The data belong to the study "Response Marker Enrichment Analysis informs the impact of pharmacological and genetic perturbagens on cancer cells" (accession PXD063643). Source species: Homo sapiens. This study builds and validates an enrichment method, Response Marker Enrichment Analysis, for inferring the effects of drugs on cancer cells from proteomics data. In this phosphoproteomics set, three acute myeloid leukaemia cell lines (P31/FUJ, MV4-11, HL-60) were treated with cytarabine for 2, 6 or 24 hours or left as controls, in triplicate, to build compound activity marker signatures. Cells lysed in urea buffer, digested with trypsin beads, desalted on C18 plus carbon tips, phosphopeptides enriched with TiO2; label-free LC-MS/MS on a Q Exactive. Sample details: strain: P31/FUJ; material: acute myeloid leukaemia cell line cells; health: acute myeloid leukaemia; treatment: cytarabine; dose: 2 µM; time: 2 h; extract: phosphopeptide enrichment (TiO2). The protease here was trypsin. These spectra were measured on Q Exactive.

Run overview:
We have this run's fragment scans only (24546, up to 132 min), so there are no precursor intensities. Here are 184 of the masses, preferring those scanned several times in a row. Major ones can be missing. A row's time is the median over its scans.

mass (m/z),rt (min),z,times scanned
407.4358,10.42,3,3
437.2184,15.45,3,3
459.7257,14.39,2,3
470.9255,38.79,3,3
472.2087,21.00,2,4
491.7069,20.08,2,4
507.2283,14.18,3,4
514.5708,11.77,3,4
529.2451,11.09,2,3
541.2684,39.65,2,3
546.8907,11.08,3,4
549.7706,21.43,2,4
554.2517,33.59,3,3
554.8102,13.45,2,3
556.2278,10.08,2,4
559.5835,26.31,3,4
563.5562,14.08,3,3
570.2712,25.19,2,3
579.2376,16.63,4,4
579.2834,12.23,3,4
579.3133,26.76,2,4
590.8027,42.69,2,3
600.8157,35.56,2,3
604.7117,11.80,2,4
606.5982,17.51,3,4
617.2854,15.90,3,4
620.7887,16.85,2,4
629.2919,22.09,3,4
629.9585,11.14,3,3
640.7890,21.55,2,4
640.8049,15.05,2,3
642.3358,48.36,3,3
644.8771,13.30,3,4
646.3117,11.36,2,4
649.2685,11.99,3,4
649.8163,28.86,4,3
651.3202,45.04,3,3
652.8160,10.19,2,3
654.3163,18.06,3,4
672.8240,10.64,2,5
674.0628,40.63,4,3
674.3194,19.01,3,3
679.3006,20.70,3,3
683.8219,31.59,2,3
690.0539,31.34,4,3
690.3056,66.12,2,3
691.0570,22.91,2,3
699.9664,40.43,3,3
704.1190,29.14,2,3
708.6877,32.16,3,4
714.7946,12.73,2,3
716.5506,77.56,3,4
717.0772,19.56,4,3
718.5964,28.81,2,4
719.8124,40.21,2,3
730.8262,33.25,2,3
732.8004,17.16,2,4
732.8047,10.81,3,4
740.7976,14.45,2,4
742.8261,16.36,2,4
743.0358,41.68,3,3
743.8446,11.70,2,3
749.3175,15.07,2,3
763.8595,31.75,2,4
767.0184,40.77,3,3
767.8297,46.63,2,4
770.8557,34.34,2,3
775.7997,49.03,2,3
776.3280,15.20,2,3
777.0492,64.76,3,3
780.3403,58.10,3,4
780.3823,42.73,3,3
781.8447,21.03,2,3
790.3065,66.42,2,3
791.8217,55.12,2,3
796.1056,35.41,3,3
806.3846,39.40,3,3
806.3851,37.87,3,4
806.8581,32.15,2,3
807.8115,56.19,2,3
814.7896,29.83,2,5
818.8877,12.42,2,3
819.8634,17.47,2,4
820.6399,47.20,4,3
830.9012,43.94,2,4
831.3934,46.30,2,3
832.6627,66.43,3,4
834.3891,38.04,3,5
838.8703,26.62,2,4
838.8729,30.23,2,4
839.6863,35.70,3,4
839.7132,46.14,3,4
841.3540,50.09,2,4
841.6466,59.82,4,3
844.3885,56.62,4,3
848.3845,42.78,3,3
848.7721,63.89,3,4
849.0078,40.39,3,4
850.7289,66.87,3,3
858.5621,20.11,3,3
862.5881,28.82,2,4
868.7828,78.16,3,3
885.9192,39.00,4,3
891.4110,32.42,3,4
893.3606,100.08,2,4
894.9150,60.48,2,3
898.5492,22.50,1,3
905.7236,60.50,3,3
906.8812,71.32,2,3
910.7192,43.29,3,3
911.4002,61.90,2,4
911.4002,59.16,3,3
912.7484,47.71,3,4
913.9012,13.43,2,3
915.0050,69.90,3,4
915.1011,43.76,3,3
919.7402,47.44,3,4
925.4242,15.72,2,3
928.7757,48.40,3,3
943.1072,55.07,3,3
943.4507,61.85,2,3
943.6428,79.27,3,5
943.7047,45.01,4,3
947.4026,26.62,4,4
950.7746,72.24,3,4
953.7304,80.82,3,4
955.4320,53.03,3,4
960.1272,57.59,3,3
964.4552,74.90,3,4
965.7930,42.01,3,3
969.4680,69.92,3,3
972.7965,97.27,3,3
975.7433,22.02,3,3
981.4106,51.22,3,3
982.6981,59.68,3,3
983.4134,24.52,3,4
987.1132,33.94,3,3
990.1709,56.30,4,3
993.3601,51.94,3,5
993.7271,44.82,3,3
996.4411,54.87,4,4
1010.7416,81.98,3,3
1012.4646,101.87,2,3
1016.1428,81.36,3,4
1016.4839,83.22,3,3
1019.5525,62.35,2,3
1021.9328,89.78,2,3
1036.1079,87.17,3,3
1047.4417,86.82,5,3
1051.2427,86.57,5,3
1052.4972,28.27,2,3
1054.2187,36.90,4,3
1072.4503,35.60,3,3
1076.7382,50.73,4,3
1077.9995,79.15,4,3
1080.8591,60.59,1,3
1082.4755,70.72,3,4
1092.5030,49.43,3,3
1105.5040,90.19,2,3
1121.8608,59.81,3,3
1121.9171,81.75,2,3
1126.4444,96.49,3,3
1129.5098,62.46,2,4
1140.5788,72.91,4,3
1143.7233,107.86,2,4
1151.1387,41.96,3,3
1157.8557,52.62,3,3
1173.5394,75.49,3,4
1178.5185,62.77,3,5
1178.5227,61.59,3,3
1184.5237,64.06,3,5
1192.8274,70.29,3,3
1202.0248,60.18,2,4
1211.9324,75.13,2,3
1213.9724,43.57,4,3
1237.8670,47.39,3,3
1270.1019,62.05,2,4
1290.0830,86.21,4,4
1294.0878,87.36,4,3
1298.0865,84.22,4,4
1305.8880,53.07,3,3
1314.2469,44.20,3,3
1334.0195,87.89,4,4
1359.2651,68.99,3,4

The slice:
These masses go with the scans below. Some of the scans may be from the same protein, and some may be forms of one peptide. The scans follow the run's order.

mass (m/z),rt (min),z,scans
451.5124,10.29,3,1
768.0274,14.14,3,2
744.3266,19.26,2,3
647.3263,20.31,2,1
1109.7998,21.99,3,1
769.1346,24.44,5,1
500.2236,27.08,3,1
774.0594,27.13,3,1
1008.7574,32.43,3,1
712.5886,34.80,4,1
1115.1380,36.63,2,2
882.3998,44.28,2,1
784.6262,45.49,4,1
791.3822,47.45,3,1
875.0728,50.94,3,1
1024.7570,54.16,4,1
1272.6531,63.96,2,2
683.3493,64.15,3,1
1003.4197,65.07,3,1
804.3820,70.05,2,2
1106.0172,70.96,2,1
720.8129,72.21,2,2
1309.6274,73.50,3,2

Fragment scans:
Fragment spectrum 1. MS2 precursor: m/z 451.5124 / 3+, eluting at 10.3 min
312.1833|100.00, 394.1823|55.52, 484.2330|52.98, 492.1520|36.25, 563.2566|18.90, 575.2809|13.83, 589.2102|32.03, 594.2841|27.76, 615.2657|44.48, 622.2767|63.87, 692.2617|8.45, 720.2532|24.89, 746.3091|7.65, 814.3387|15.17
Possible identities:
#1 EGS(ph)RPMMGDHR [confident]
Source protein: Scaffold attachment factor B2 (SAFB2, Q14151)
Assigned peaks:
312.1833,y2
484.2330,y4
492.1520,b4-H2O
563.2566,y10-H3PO4^2
589.2102,b5-H2O
615.2657,y5
720.2532,b6-H2O
746.3091,y6

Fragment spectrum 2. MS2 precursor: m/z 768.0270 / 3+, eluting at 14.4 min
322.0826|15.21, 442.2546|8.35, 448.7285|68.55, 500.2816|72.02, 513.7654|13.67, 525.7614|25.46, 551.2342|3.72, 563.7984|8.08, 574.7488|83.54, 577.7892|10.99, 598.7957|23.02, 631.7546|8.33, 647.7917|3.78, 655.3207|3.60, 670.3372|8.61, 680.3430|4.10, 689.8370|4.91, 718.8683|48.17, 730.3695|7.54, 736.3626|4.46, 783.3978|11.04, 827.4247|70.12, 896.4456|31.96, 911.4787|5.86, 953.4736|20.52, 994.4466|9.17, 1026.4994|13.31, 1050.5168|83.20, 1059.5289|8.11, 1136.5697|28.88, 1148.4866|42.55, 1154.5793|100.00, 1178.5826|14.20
Possible identities: no reliable match

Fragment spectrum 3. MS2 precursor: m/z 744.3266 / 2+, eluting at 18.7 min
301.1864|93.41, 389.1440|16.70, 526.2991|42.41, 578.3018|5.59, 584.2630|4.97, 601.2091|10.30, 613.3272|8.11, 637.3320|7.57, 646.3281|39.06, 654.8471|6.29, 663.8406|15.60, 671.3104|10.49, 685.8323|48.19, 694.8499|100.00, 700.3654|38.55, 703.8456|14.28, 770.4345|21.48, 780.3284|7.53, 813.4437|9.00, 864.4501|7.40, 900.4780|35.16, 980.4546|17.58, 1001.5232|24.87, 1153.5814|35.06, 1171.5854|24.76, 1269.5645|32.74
Possible identities:
#1 AM(ox)S(ph)TTSISSPQPGK [leaning]
#2 AM(ox)ST(ph)TSISSPQPGK [doubtful]
These differ only in where the modification sits.
Source protein: Drebrin-like protein (DBNL, Q9UJU6)
Assigned peaks, taking the likeliest candidate:
301.1864,y3
389.1440,b4-H3PO4
526.2991,y5
613.3272,y6
700.3654,y7
813.4437,y8
900.4780,y9
1001.5232,y10
1171.5854,y12-H3PO4
1269.5645,y12

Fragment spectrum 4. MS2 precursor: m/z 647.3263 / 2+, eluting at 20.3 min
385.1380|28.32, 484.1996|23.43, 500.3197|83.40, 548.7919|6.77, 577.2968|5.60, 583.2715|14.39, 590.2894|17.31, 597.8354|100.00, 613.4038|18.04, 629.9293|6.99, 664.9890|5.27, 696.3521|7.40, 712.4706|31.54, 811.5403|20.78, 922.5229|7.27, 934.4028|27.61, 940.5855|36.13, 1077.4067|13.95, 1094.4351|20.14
Possible identities:
#1 S(ph)GEEVVIPQKK [confident]
Source protein: Nucleolin (NCL, P19338)
Assigned peaks:
385.1380,b4-H3PO4
484.1996,b5-H3PO4
500.3197,y4
583.2715,b6-H3PO4
613.4038,y5
696.3521,b7-H3PO4
712.4706,y6
811.5403,y7
940.5855,y8

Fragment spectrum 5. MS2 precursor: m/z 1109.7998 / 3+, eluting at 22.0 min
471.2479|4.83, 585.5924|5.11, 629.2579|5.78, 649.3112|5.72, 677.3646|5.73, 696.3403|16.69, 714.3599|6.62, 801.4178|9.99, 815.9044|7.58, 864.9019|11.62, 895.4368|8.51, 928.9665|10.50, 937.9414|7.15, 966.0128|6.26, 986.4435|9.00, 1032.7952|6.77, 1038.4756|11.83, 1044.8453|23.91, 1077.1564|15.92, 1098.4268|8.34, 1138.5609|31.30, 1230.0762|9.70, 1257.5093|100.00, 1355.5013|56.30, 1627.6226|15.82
Possible identities:
#1 KDPAFGGKHEAPSS(ph)PISGQPC(cam)GDDQNAS(ph)PSK at M+1 [tentative]
#2 KDPAFGGKHEAPSS(ph)PISGQPC(cam)GDDQNASPS(ph)K at M+1 [doubtful]
#3 KDPAFGGKHEAPS(ph)SPISGQPC(cam)GDDQNAS(ph)PSK at M+1 [doubtful]
These differ only in where the modification sits.
Source protein: Nuclear receptor corepressor 1 (NCOR1, O75376), if the peptide is right
Assigned peaks, taking the likeliest candidate:
471.2479,y5-H3PO4
629.2579,y12-H3PO4^2
696.3403,b14-H3PO4^2
801.4178,b8
986.4435,b19^2
1098.4268,y10
1138.5609,b11
1257.5093,y12-H3PO4
1355.5013,y12
1627.6226,y15

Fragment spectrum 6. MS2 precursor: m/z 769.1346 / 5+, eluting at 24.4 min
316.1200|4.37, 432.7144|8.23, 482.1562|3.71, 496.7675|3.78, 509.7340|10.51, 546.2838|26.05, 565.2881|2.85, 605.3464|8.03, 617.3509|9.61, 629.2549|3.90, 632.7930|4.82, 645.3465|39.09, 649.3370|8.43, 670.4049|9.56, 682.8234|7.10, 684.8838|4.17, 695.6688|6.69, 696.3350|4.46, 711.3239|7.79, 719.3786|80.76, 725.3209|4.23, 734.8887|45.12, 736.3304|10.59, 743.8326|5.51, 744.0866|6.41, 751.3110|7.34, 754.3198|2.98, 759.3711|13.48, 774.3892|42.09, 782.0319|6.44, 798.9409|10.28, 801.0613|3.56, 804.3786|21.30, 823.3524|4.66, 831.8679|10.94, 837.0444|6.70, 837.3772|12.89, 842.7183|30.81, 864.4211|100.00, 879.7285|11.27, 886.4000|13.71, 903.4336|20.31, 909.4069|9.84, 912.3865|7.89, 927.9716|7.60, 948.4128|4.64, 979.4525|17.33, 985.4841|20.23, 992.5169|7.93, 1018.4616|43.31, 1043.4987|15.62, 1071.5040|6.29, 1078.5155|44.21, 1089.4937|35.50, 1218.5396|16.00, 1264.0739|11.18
Possible identities:
#1 FRNQVEEDAEDS(ph)GEADDEEKPEIHKPGQNSFSK [confident]
Source protein: WD repeat and HMG-box DNA-binding protein 1 (WDHD1, O75717)
Assigned peaks:
432.7144,y8^2
496.7675,y9^2
509.7340,b8^2
546.2838,b4
565.2881,y10^2
617.3509,a5
645.3465,b5
695.6688,y18^3
734.8887,y13^2
774.3892,b6
864.4211,y8
886.4000,b7-NH3
903.4336,b7
927.9716,y16^2
985.4841,y17^2
992.5169,y9
1018.4616,b8
1078.5155,y19^2
1089.4937,b9
1218.5396,b10

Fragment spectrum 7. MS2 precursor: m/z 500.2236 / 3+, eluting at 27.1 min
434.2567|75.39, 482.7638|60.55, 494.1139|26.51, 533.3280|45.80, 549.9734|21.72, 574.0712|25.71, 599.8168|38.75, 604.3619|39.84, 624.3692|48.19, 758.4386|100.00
Possible identities:
#1 DSFSHS(ph)PGAVSSLK [fairly confident]
Source protein: WD repeat and coiled-coil-containing protein (WDCP, Q9H6R7)
Assigned peaks:
434.2567,y4
482.7638,y10-H3PO4^2
533.3280,y5
599.8168,y12-H3PO4^2
604.3619,y6
758.4386,y8

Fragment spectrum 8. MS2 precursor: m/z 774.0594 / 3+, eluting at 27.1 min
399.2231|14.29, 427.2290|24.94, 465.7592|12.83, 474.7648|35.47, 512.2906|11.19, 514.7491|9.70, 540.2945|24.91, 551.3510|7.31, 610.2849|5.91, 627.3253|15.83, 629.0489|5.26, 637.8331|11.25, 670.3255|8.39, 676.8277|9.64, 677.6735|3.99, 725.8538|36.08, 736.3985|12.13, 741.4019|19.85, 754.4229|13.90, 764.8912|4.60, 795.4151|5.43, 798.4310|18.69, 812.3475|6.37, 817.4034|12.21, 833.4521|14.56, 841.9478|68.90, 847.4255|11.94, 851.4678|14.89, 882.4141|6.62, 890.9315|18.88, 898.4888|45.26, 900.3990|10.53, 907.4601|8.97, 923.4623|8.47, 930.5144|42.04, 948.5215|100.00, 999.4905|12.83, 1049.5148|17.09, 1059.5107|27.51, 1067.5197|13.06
Possible identities:
#1 FAAHISPAQGS(ph)PKPPPAASPGVR [fairly confident]
Source protein: Transcription factor EB (TFEB, P19484)
Assigned peaks:
465.7592,y10-H2O^2
474.7648,y10^2
540.2945,b5
627.3253,b6
637.8331,b13-H3PO4^2
677.6735,y20^3
736.3985,y8-H2O
741.4019,p-H3PO4^3
754.4229,y8
795.4151,b8
798.4310,y17-H3PO4^2
833.4521,y9-H2O
841.9478,y18-H3PO4^2
847.4255,y17^2
851.4678,y9
882.4141,y18-NH3^2
890.9315,y18^2
898.4888,y19-H3PO4^2
923.4623,b9
930.5144,y10-H2O
948.5215,y10
1049.5148,b11-H3PO4

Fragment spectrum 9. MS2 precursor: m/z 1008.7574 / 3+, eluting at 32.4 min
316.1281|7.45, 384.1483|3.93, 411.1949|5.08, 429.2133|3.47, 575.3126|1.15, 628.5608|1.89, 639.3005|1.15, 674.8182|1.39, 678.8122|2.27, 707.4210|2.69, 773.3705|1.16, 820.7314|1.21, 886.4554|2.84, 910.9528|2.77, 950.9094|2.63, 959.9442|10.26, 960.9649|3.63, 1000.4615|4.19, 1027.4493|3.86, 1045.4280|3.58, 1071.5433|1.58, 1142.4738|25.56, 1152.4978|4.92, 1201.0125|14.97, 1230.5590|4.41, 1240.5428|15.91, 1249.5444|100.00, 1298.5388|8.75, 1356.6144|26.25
Possible identities: no confident match

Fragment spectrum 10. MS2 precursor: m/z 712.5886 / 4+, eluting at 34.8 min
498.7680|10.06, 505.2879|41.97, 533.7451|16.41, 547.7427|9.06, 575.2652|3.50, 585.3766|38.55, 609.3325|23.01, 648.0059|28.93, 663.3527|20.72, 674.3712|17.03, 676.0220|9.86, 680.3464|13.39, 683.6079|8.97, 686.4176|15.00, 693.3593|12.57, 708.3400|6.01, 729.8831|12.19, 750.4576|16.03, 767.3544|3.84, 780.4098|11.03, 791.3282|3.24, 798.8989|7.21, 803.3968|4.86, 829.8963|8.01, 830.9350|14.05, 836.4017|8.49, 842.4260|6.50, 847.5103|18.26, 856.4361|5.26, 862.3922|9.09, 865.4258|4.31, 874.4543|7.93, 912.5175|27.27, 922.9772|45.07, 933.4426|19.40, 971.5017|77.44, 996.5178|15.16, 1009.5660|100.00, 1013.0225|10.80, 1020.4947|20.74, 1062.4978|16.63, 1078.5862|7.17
Possible identities:
#1 QDVVGKT(ph)PPSTTVGSHS(ph)PPETPVLTR [leaning]
#2 QDVVGKT(ph)PPSTTVGS(ph)HSPPETPVLTR [doubtful]
These differ only in where the modification sits.
Source protein: MYND-type zinc finger-containing chromatin reader ZMYND8 (ZMYND8, Q9ULU4)
Assigned peaks, taking the likeliest candidate:
505.2879,y9^2
585.3766,y5
609.3325,b6-H2O
680.3464,y13-H3PO4^2
686.4176,y6
708.3400,p-NH3^4
729.8831,y14-H3PO4^2
780.4098,y15-H3PO4^2
791.3282,b7-NH3
830.9350,y16-H3PO4^2
836.4017,b16^2
874.4543,y17-H3PO4^2
912.5175,y8
922.9772,y18-H3PO4^2
971.5017,y19-H3PO4^2
1009.5660,y9
1020.4947,y19^2
1078.5862,y10-H3PO4

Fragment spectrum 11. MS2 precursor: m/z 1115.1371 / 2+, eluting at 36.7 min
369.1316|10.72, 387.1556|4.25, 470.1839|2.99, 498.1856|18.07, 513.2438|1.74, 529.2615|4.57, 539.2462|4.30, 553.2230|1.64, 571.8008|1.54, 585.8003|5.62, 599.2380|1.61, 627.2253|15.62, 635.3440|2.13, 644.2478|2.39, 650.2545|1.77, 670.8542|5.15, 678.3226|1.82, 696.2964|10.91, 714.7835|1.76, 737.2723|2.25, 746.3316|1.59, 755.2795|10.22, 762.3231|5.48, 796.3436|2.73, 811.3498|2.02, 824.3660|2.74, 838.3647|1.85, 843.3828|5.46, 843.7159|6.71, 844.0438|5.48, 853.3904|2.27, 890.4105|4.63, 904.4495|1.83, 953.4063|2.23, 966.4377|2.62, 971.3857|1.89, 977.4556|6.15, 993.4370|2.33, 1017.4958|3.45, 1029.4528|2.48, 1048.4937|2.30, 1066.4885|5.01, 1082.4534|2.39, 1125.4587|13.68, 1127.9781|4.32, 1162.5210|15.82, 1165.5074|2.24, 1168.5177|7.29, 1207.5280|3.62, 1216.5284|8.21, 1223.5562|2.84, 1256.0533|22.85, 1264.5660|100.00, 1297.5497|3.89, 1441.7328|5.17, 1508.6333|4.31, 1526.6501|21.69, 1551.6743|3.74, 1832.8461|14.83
Possible identities:
#1 (ac)-KLLVLAVLLTVAAADSGIS(ph)PR [tentative]
#2 (ac)-KLLVLAVLLTVAAADS(ph)GISPR [doubtful]
These differ only in where the modification sits.
Source protein: Phospholipase A2 (PLA2G1B, P04054), if the peptide is right
Assigned peaks, taking the likeliest candidate:
696.2964,y6
811.3498,y7
953.4063,y9
1207.5280,y12-NH3

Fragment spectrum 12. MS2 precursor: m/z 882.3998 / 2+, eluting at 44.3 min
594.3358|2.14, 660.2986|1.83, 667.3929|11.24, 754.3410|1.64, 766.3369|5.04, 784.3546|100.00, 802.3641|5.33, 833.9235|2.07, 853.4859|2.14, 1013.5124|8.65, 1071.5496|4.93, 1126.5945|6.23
Possible identities:
#1 MS(ph)PNQLC(cam)SVPLQPGR [fairly confident]
Source protein: Isoform 4 of Protein PAT1 homolog 1 (PATL1, Q86TB9-4)
Assigned peaks:
667.3929,y6
853.4859,y8
1013.5124,y9
1126.5945,y10

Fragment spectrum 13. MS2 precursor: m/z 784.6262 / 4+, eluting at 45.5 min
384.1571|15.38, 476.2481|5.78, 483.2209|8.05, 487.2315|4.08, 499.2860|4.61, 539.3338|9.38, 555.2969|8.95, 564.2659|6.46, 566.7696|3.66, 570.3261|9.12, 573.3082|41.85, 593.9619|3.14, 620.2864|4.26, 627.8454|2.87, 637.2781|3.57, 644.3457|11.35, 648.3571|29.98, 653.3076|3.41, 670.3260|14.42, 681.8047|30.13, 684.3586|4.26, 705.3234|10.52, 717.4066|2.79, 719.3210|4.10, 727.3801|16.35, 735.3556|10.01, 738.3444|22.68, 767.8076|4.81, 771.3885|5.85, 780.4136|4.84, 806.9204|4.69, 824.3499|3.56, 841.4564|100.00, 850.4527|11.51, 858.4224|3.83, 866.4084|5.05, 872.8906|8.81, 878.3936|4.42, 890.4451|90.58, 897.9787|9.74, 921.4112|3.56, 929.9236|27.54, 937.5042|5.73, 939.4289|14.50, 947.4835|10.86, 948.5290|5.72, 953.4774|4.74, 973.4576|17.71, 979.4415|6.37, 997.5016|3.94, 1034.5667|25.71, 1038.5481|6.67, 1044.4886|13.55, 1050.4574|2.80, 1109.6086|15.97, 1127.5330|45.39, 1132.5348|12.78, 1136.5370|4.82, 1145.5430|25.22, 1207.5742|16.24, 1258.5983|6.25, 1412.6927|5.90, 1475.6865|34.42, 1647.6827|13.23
Possible identities:
#1 KQELANSSDATLPDRPLS(ph)PPLT(ph)APPTMK [confident]
Source protein: Rap1 GTPase-activating protein 2 (RAP1GAP2, Q684P5)
Assigned peaks:
476.2481,y4
487.2315,b9^2
499.2860,b4
555.2969,y5-H2O
564.2659,b11-H2O^2
566.7696,y10^2
570.3261,b5
573.3082,y5
644.3457,y6
684.3586,b6
727.3801,y7-H3PO4
771.3885,b7
858.4224,b8
890.4451,y16-H3PO4^2
921.4112,y8-NH3
937.5042,y9-H3PO4
939.4289,y16^2
953.4774,b18-H3PO4^2
973.4576,b9
997.5016,y18-H3PO4^2
1034.5667,y10-H3PO4
1044.4886,b10
1127.5330,b11-H2O
1132.5348,y10
1145.5430,b11
1258.5983,b12

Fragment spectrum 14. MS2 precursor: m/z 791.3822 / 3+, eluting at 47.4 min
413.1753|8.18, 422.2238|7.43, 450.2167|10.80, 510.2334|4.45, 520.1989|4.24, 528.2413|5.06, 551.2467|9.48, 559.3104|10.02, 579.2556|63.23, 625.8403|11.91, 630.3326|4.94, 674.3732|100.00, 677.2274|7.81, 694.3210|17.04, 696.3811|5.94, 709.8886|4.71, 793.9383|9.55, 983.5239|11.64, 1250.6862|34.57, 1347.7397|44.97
Possible identities:
#1 S(ph)PSAEFSPAAPPGISSIHSPSLR [tentative]
#2 SPSAEFS(ph)PAAPPGISSIHSPSLR [tentative]
#3 SPS(ph)AEFSPAAPPGISSIHSPSLR [doubtful]
These differ only in where the modification sits.
Source protein: Zinc finger FYVE domain-containing protein 26 (ZFYVE26, Q68DK2)
Assigned peaks, taking the likeliest candidate:
559.3104,y5
625.8403,y12^2
674.3732,y13^2
696.3811,y6
709.8886,y14^2
793.9383,y16^2
983.5239,y9
1250.6862,y12
1347.7397,y13

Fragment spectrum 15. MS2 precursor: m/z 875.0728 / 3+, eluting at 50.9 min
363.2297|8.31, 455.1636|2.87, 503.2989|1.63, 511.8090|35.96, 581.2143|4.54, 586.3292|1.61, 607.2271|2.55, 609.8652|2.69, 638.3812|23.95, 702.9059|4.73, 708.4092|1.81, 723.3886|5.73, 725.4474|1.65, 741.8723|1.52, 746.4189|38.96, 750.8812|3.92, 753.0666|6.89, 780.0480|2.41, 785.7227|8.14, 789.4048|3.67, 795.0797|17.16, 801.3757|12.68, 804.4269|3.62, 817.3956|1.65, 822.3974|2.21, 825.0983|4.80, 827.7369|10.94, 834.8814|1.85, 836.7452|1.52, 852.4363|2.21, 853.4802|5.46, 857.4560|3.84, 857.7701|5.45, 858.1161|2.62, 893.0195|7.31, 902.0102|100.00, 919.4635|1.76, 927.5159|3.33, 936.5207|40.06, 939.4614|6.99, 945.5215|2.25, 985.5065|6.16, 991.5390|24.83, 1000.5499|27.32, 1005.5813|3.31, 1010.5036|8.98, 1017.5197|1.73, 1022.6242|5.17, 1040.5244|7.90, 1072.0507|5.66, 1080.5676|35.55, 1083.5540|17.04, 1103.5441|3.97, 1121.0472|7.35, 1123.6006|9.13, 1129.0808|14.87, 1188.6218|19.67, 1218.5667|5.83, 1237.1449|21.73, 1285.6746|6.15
Possible identities:
#1 TS(ph)PC(cam)QS(ph)PTISEGPVPSLPIRPSR [leaning]
#2 T(ph)SPC(cam)QS(ph)PTISEGPVPSLPIRPSR [doubtful]
These differ only in where the modification sits.
Source protein: Synaptojanin-1 (SYNJ1, O43426)
Assigned peaks, taking the likeliest candidate:
363.2297,y6^2
503.2989,y9-NH3^2
511.8090,y9^2
609.8652,y11^2
638.3812,y12^2
702.9059,y13^2
708.4092,y6-NH3
725.4474,y6
746.4189,y14^2
785.7227,y21^3
853.4802,y16^2
893.0195,y17-H2O^2
902.0102,y17^2
936.5207,y18-H3PO4^2
985.5065,y18^2
1000.5499,y19-H3PO4^2
1005.5813,y9-NH3
1022.6242,y9
1040.5244,y19-H2O^2
1080.5676,y20-H3PO4^2
1121.0472,y20-NH3^2
1129.0808,y21-H3PO4^2

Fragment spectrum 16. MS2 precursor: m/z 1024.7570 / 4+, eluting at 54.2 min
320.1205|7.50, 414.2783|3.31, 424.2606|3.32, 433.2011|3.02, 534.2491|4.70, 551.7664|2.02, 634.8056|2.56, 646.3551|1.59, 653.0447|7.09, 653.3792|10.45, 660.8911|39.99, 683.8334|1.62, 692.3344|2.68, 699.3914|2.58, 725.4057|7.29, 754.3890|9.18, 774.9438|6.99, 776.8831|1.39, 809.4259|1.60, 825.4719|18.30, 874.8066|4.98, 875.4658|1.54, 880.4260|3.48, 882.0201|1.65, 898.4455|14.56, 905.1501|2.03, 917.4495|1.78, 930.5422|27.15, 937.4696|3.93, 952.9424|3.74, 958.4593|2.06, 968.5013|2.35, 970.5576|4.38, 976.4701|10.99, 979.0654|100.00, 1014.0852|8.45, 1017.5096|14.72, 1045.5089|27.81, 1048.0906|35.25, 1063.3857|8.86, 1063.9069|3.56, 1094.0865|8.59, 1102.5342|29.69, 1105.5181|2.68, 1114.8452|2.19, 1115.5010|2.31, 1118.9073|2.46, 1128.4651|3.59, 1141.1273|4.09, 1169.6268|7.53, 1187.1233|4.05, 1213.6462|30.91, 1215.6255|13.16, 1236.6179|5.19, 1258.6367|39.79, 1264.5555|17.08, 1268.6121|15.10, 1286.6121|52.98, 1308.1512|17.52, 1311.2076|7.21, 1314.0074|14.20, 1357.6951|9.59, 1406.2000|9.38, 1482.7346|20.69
Possible identities:
#1 RGPLS(ph)QN(deam)GSFGPSPVSGGEC(cam)SPPLTVEPPVRPLSATLNR [doubtful]
#2 RGPLSQNGSFGPSPVSGGEC(cam)S(ph)PPLTVEPPVRPLSATLNR at M+1 [doubtful]
#3 RGPLSQNGSFGPS(ph)PVSGGEC(cam)SPPLTVEPPVRPLSATLNR at M+1 [doubtful]
#4 RGPLSQNGSFGPSPVS(ph)GGEC(cam)SPPLTVEPPVRPLSATLNR at M+1 [doubtful]
Source protein: Transport and Golgi organization protein 1 homolog (MIA3, Q5JRA6)
Assigned peaks, taking the likeliest candidate:
424.2606,b4
634.8056,b13-H3PO4^2
653.0447,y18^3
653.3792,y18^3+i
660.8911,y12^2
725.4057,y13^2
774.9438,y14^2
825.4719,y15^2
880.4260,b9-H3PO4
882.0201,y16^2
930.5422,y17^2
970.5576,y18-NH3^2
979.0654,y18^2
1014.0852,y19-NH3^2
1094.0865,y20-NH3^2
1187.1233,y22-NH3^2
1215.6255,y23-NH3^2
1258.6367,y24-H2O^2
1268.6121,b13-H3PO4

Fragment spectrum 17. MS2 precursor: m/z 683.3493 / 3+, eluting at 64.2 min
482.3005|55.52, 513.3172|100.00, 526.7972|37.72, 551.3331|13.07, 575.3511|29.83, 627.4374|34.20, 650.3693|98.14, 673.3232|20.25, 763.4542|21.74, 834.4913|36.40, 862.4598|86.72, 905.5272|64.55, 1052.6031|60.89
Possible identities:
#1 PEEGAQALAEFAALHGPALR [fairly confident]
Source protein: Tubulin--tyrosine ligase-like protein 12 (TTLL12, Q14166)
Assigned peaks:
513.3172,y5
526.7972,y10^2
650.3693,y6
763.4542,y7
834.4913,y8
905.5272,y9
1052.6031,y10

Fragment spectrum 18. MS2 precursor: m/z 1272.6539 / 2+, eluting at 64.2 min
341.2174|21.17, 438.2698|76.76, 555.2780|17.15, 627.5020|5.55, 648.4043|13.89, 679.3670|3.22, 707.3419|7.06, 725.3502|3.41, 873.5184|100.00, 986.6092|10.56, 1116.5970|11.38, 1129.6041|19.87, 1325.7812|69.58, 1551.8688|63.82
Possible identities:
#1 GIPLATGDTS(ph)PEPELLPGAPLPPPK [leaning]
#2 GIPLAT(ph)GDTSPEPELLPGAPLPPPK [doubtful]
#3 GIPLATGDT(ph)SPEPELLPGAPLPPPK [doubtful]
These differ only in where the modification sits.
Source protein: Eukaryotic translation initiation factor 3 subunit G (EIF3G, O75821)
Assigned peaks, taking the likeliest candidate:
341.2174,y3
438.2698,y4
555.2780,int PLATGD
648.4043,y6
679.3670,int PEPELL
873.5184,y9
986.6092,y10
1325.7812,y13
1551.8688,y15

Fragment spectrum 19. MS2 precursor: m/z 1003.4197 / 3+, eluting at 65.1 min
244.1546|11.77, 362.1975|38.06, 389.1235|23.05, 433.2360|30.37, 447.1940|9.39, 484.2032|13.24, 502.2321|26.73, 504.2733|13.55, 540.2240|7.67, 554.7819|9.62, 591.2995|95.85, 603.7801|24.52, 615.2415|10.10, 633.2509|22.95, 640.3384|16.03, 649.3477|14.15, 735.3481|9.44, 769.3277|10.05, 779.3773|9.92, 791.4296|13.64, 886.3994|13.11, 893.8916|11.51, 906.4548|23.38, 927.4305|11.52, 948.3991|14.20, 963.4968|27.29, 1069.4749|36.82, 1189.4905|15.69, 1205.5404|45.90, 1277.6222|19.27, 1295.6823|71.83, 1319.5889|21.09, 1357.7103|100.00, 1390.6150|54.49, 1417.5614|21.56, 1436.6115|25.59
Possible identities:
#1 SADDLMSIDLAEQMANDS(ph)DDSISAATNK [fairly confident]
Source protein: Double-strand break repair protein MRE11 (MRE11, P49959)
Assigned peaks:
362.1975,y3
389.1235,b4
433.2360,y4
484.2032,b5-H2O
502.2321,y10-H2O^2
504.2733,y5
591.2995,y6
615.2415,b6-H2O
633.2509,b6
791.4296,y8
906.4548,y9
948.3991,b9
1205.5404,y12-H3PO4
1319.5889,y13-H3PO4
1390.6150,y14-H3PO4
1417.5614,y13

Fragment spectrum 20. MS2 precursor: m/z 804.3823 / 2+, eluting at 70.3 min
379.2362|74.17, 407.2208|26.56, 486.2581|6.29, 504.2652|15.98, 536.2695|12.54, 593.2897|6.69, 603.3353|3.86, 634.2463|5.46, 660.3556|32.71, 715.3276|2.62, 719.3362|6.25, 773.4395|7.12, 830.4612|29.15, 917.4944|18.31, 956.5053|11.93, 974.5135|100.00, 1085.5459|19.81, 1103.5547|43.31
Possible identities:
#1 (pyro)-QLS(ph)LEGSGLGVEDLK [confident]
Source protein: Synergin gamma (SYNRG, Q9UMZ2)
Assigned peaks:
486.2581,y4-H2O
504.2652,y4
536.2695,b5-H3PO4
593.2897,b6-H3PO4
603.3353,y5
634.2463,b5
660.3556,y6
773.4395,y7
830.4612,y8
917.4944,y9
956.5053,y10-H2O
974.5135,y10
1085.5459,y11-H2O
1103.5547,y11

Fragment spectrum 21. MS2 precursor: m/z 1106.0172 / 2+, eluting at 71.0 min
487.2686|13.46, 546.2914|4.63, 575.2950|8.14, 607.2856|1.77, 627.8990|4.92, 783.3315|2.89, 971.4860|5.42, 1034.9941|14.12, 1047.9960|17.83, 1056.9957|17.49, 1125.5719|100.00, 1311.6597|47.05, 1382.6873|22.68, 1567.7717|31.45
Possible identities:
#1 TYS(ph)LVGQAWPGPLADMAPTR [tentative]
#2 T(ph)YSLVGQAWPGPLADMAPTR [doubtful]
#3 TY(ph)SLVGQAWPGPLADMAPTR [doubtful]
These differ only in where the modification sits.
Source protein: Linker for activation of T-cells family member 2 (LAT2, Q9GZY6)
Assigned peaks, taking the likeliest candidate:
546.2914,b5-H3PO4
575.2950,y5
971.4860,y9
1125.5719,y11
1311.6597,y12
1382.6873,y13
1567.7717,y15

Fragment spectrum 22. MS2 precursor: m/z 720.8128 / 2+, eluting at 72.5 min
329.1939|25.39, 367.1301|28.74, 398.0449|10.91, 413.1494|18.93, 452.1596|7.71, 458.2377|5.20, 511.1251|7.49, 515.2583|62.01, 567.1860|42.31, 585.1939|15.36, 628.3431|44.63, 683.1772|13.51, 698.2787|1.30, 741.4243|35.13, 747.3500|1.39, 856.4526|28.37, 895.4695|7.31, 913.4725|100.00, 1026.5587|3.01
Possible identities:
#1 C(cam)S(ph)SLGDLLGEGPR [tentative]
#2 C(cam)SS(ph)LGDLLGEGPR [tentative]
These differ only in where the modification sits.
Source protein: Pleckstrin homology domain-containing family O member 2 (PLEKHO2, Q8TD55)
Assigned peaks, taking the likeliest candidate:
329.1939,y3
458.2377,y4
515.2583,y5
628.3431,y6
741.4243,y7
856.4526,y8
895.4695,y9-H2O
913.4725,y9
1026.5587,y10

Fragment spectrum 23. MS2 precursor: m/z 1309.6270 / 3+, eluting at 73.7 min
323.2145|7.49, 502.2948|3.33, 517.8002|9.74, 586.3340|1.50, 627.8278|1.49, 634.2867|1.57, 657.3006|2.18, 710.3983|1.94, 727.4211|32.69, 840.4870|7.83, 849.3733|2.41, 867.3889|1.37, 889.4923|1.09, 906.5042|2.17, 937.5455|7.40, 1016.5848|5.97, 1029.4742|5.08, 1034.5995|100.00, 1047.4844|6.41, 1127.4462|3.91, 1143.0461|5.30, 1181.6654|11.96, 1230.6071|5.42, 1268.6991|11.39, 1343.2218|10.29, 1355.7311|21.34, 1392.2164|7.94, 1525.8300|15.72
Possible identities:
#1 FTSSQTQSPT(ph)PPKPPS(ph)PSFELGLSSFPPLPGAAGNLK [tentative]
#2 FTSSQTQS(ph)PTPPKPPS(ph)PSFELGLSSFPPLPGAAGNLK [doubtful]
#3 FTSSQTQSPT(ph)PPKPPSPS(ph)FELGLSSFPPLPGAAGNLK [doubtful]
These differ only in where the modification sits.
Source protein: La-related protein 4B (LARP4B, Q92615), if the peptide is right
Assigned peaks, taking the likeliest candidate:
502.2948,y5
517.8002,y11^2
634.2867,b6-H2O
727.4211,y8
840.4870,y9
849.3733,b8-H2O
867.3889,b8
937.5455,y10
1034.5995,y11
1047.4844,b10-H3PO4
1127.4462,b10-H2O
1181.6654,y12
1230.6071,y24^2
1268.6991,y13
1355.7311,y14
1525.8300,y16

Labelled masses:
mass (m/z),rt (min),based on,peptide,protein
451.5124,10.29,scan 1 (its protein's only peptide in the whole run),EGS(ph)RPMMGDHR,SAFB2 (rests on one peptide)
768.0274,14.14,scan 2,unassigned,-
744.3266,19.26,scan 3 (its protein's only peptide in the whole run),AM(ox)S(ph)TTSISSPQPGK (site uncertain),DBNL (rests on one peptide)
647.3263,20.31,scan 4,S(ph)GEEVVIPQKK,NCL
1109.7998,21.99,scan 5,KDPAFGGKHEAPSS(ph)PISGQPC(cam)GDDQNAS(ph)PSK at M+1 (only a guess),"NCOR1, if the peptide is right"
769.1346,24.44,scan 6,FRNQVEEDAEDS(ph)GEADDEEKPEIHKPGQNSFSK,WDHD1
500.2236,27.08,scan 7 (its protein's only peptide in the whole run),DSFSHS(ph)PGAVSSLK,WDCP (rests on one peptide)
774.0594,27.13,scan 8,FAAHISPAQGS(ph)PKPPPAASPGVR,TFEB
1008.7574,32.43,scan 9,unassigned,-
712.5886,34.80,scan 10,QDVVGKT(ph)PPSTTVGSHS(ph)PPETPVLTR (site uncertain),ZMYND8
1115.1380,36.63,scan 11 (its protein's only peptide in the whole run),(ac)-KLLVLAVLLTVAAADSGIS(ph)PR (only a guess),"PLA2G1B, if the peptide is right (rests on one peptide)"
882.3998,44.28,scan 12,MS(ph)PNQLC(cam)SVPLQPGR,PATL1
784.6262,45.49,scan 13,KQELANSSDATLPDRPLS(ph)PPLT(ph)APPTMK,RAP1GAP2
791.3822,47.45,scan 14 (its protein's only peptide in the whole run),S(ph)PSAEFSPAAPPGISSIHSPSLR (site uncertain),ZFYVE26 (rests on one peptide)
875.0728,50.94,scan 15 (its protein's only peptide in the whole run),TS(ph)PC(cam)QS(ph)PTISEGPVPSLPIRPSR (site uncertain),SYNJ1 (rests on one peptide)
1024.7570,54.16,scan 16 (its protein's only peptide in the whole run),RGPLS(ph)QN(deam)GSFGPSPVSGGEC(cam)SPPLTVEPPVRPLSATLNR (modification uncertain),MIA3 (rests on one peptide)
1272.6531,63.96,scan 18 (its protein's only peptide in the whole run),GIPLATGDTS(ph)PEPELLPGAPLPPPK (site uncertain),EIF3G (rests on one peptide)
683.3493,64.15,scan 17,PEEGAQALAEFAALHGPALR,TTLL12
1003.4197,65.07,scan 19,SADDLMSIDLAEQMANDS(ph)DDSISAATNK,MRE11
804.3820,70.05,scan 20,(pyro)-QLS(ph)LEGSGLGVEDLK,SYNRG
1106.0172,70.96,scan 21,TYS(ph)LVGQAWPGPLADMAPTR (site uncertain),LAT2
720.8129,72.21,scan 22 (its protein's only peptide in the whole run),C(cam)S(ph)SLGDLLGEGPR (site uncertain),PLEKHO2 (rests on one peptide)
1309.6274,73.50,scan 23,FTSSQTQSPT(ph)PPKPPS(ph)PSFELGLSSFPPLPGAAGNLK (only a guess),"LARP4B, if the peptide is right"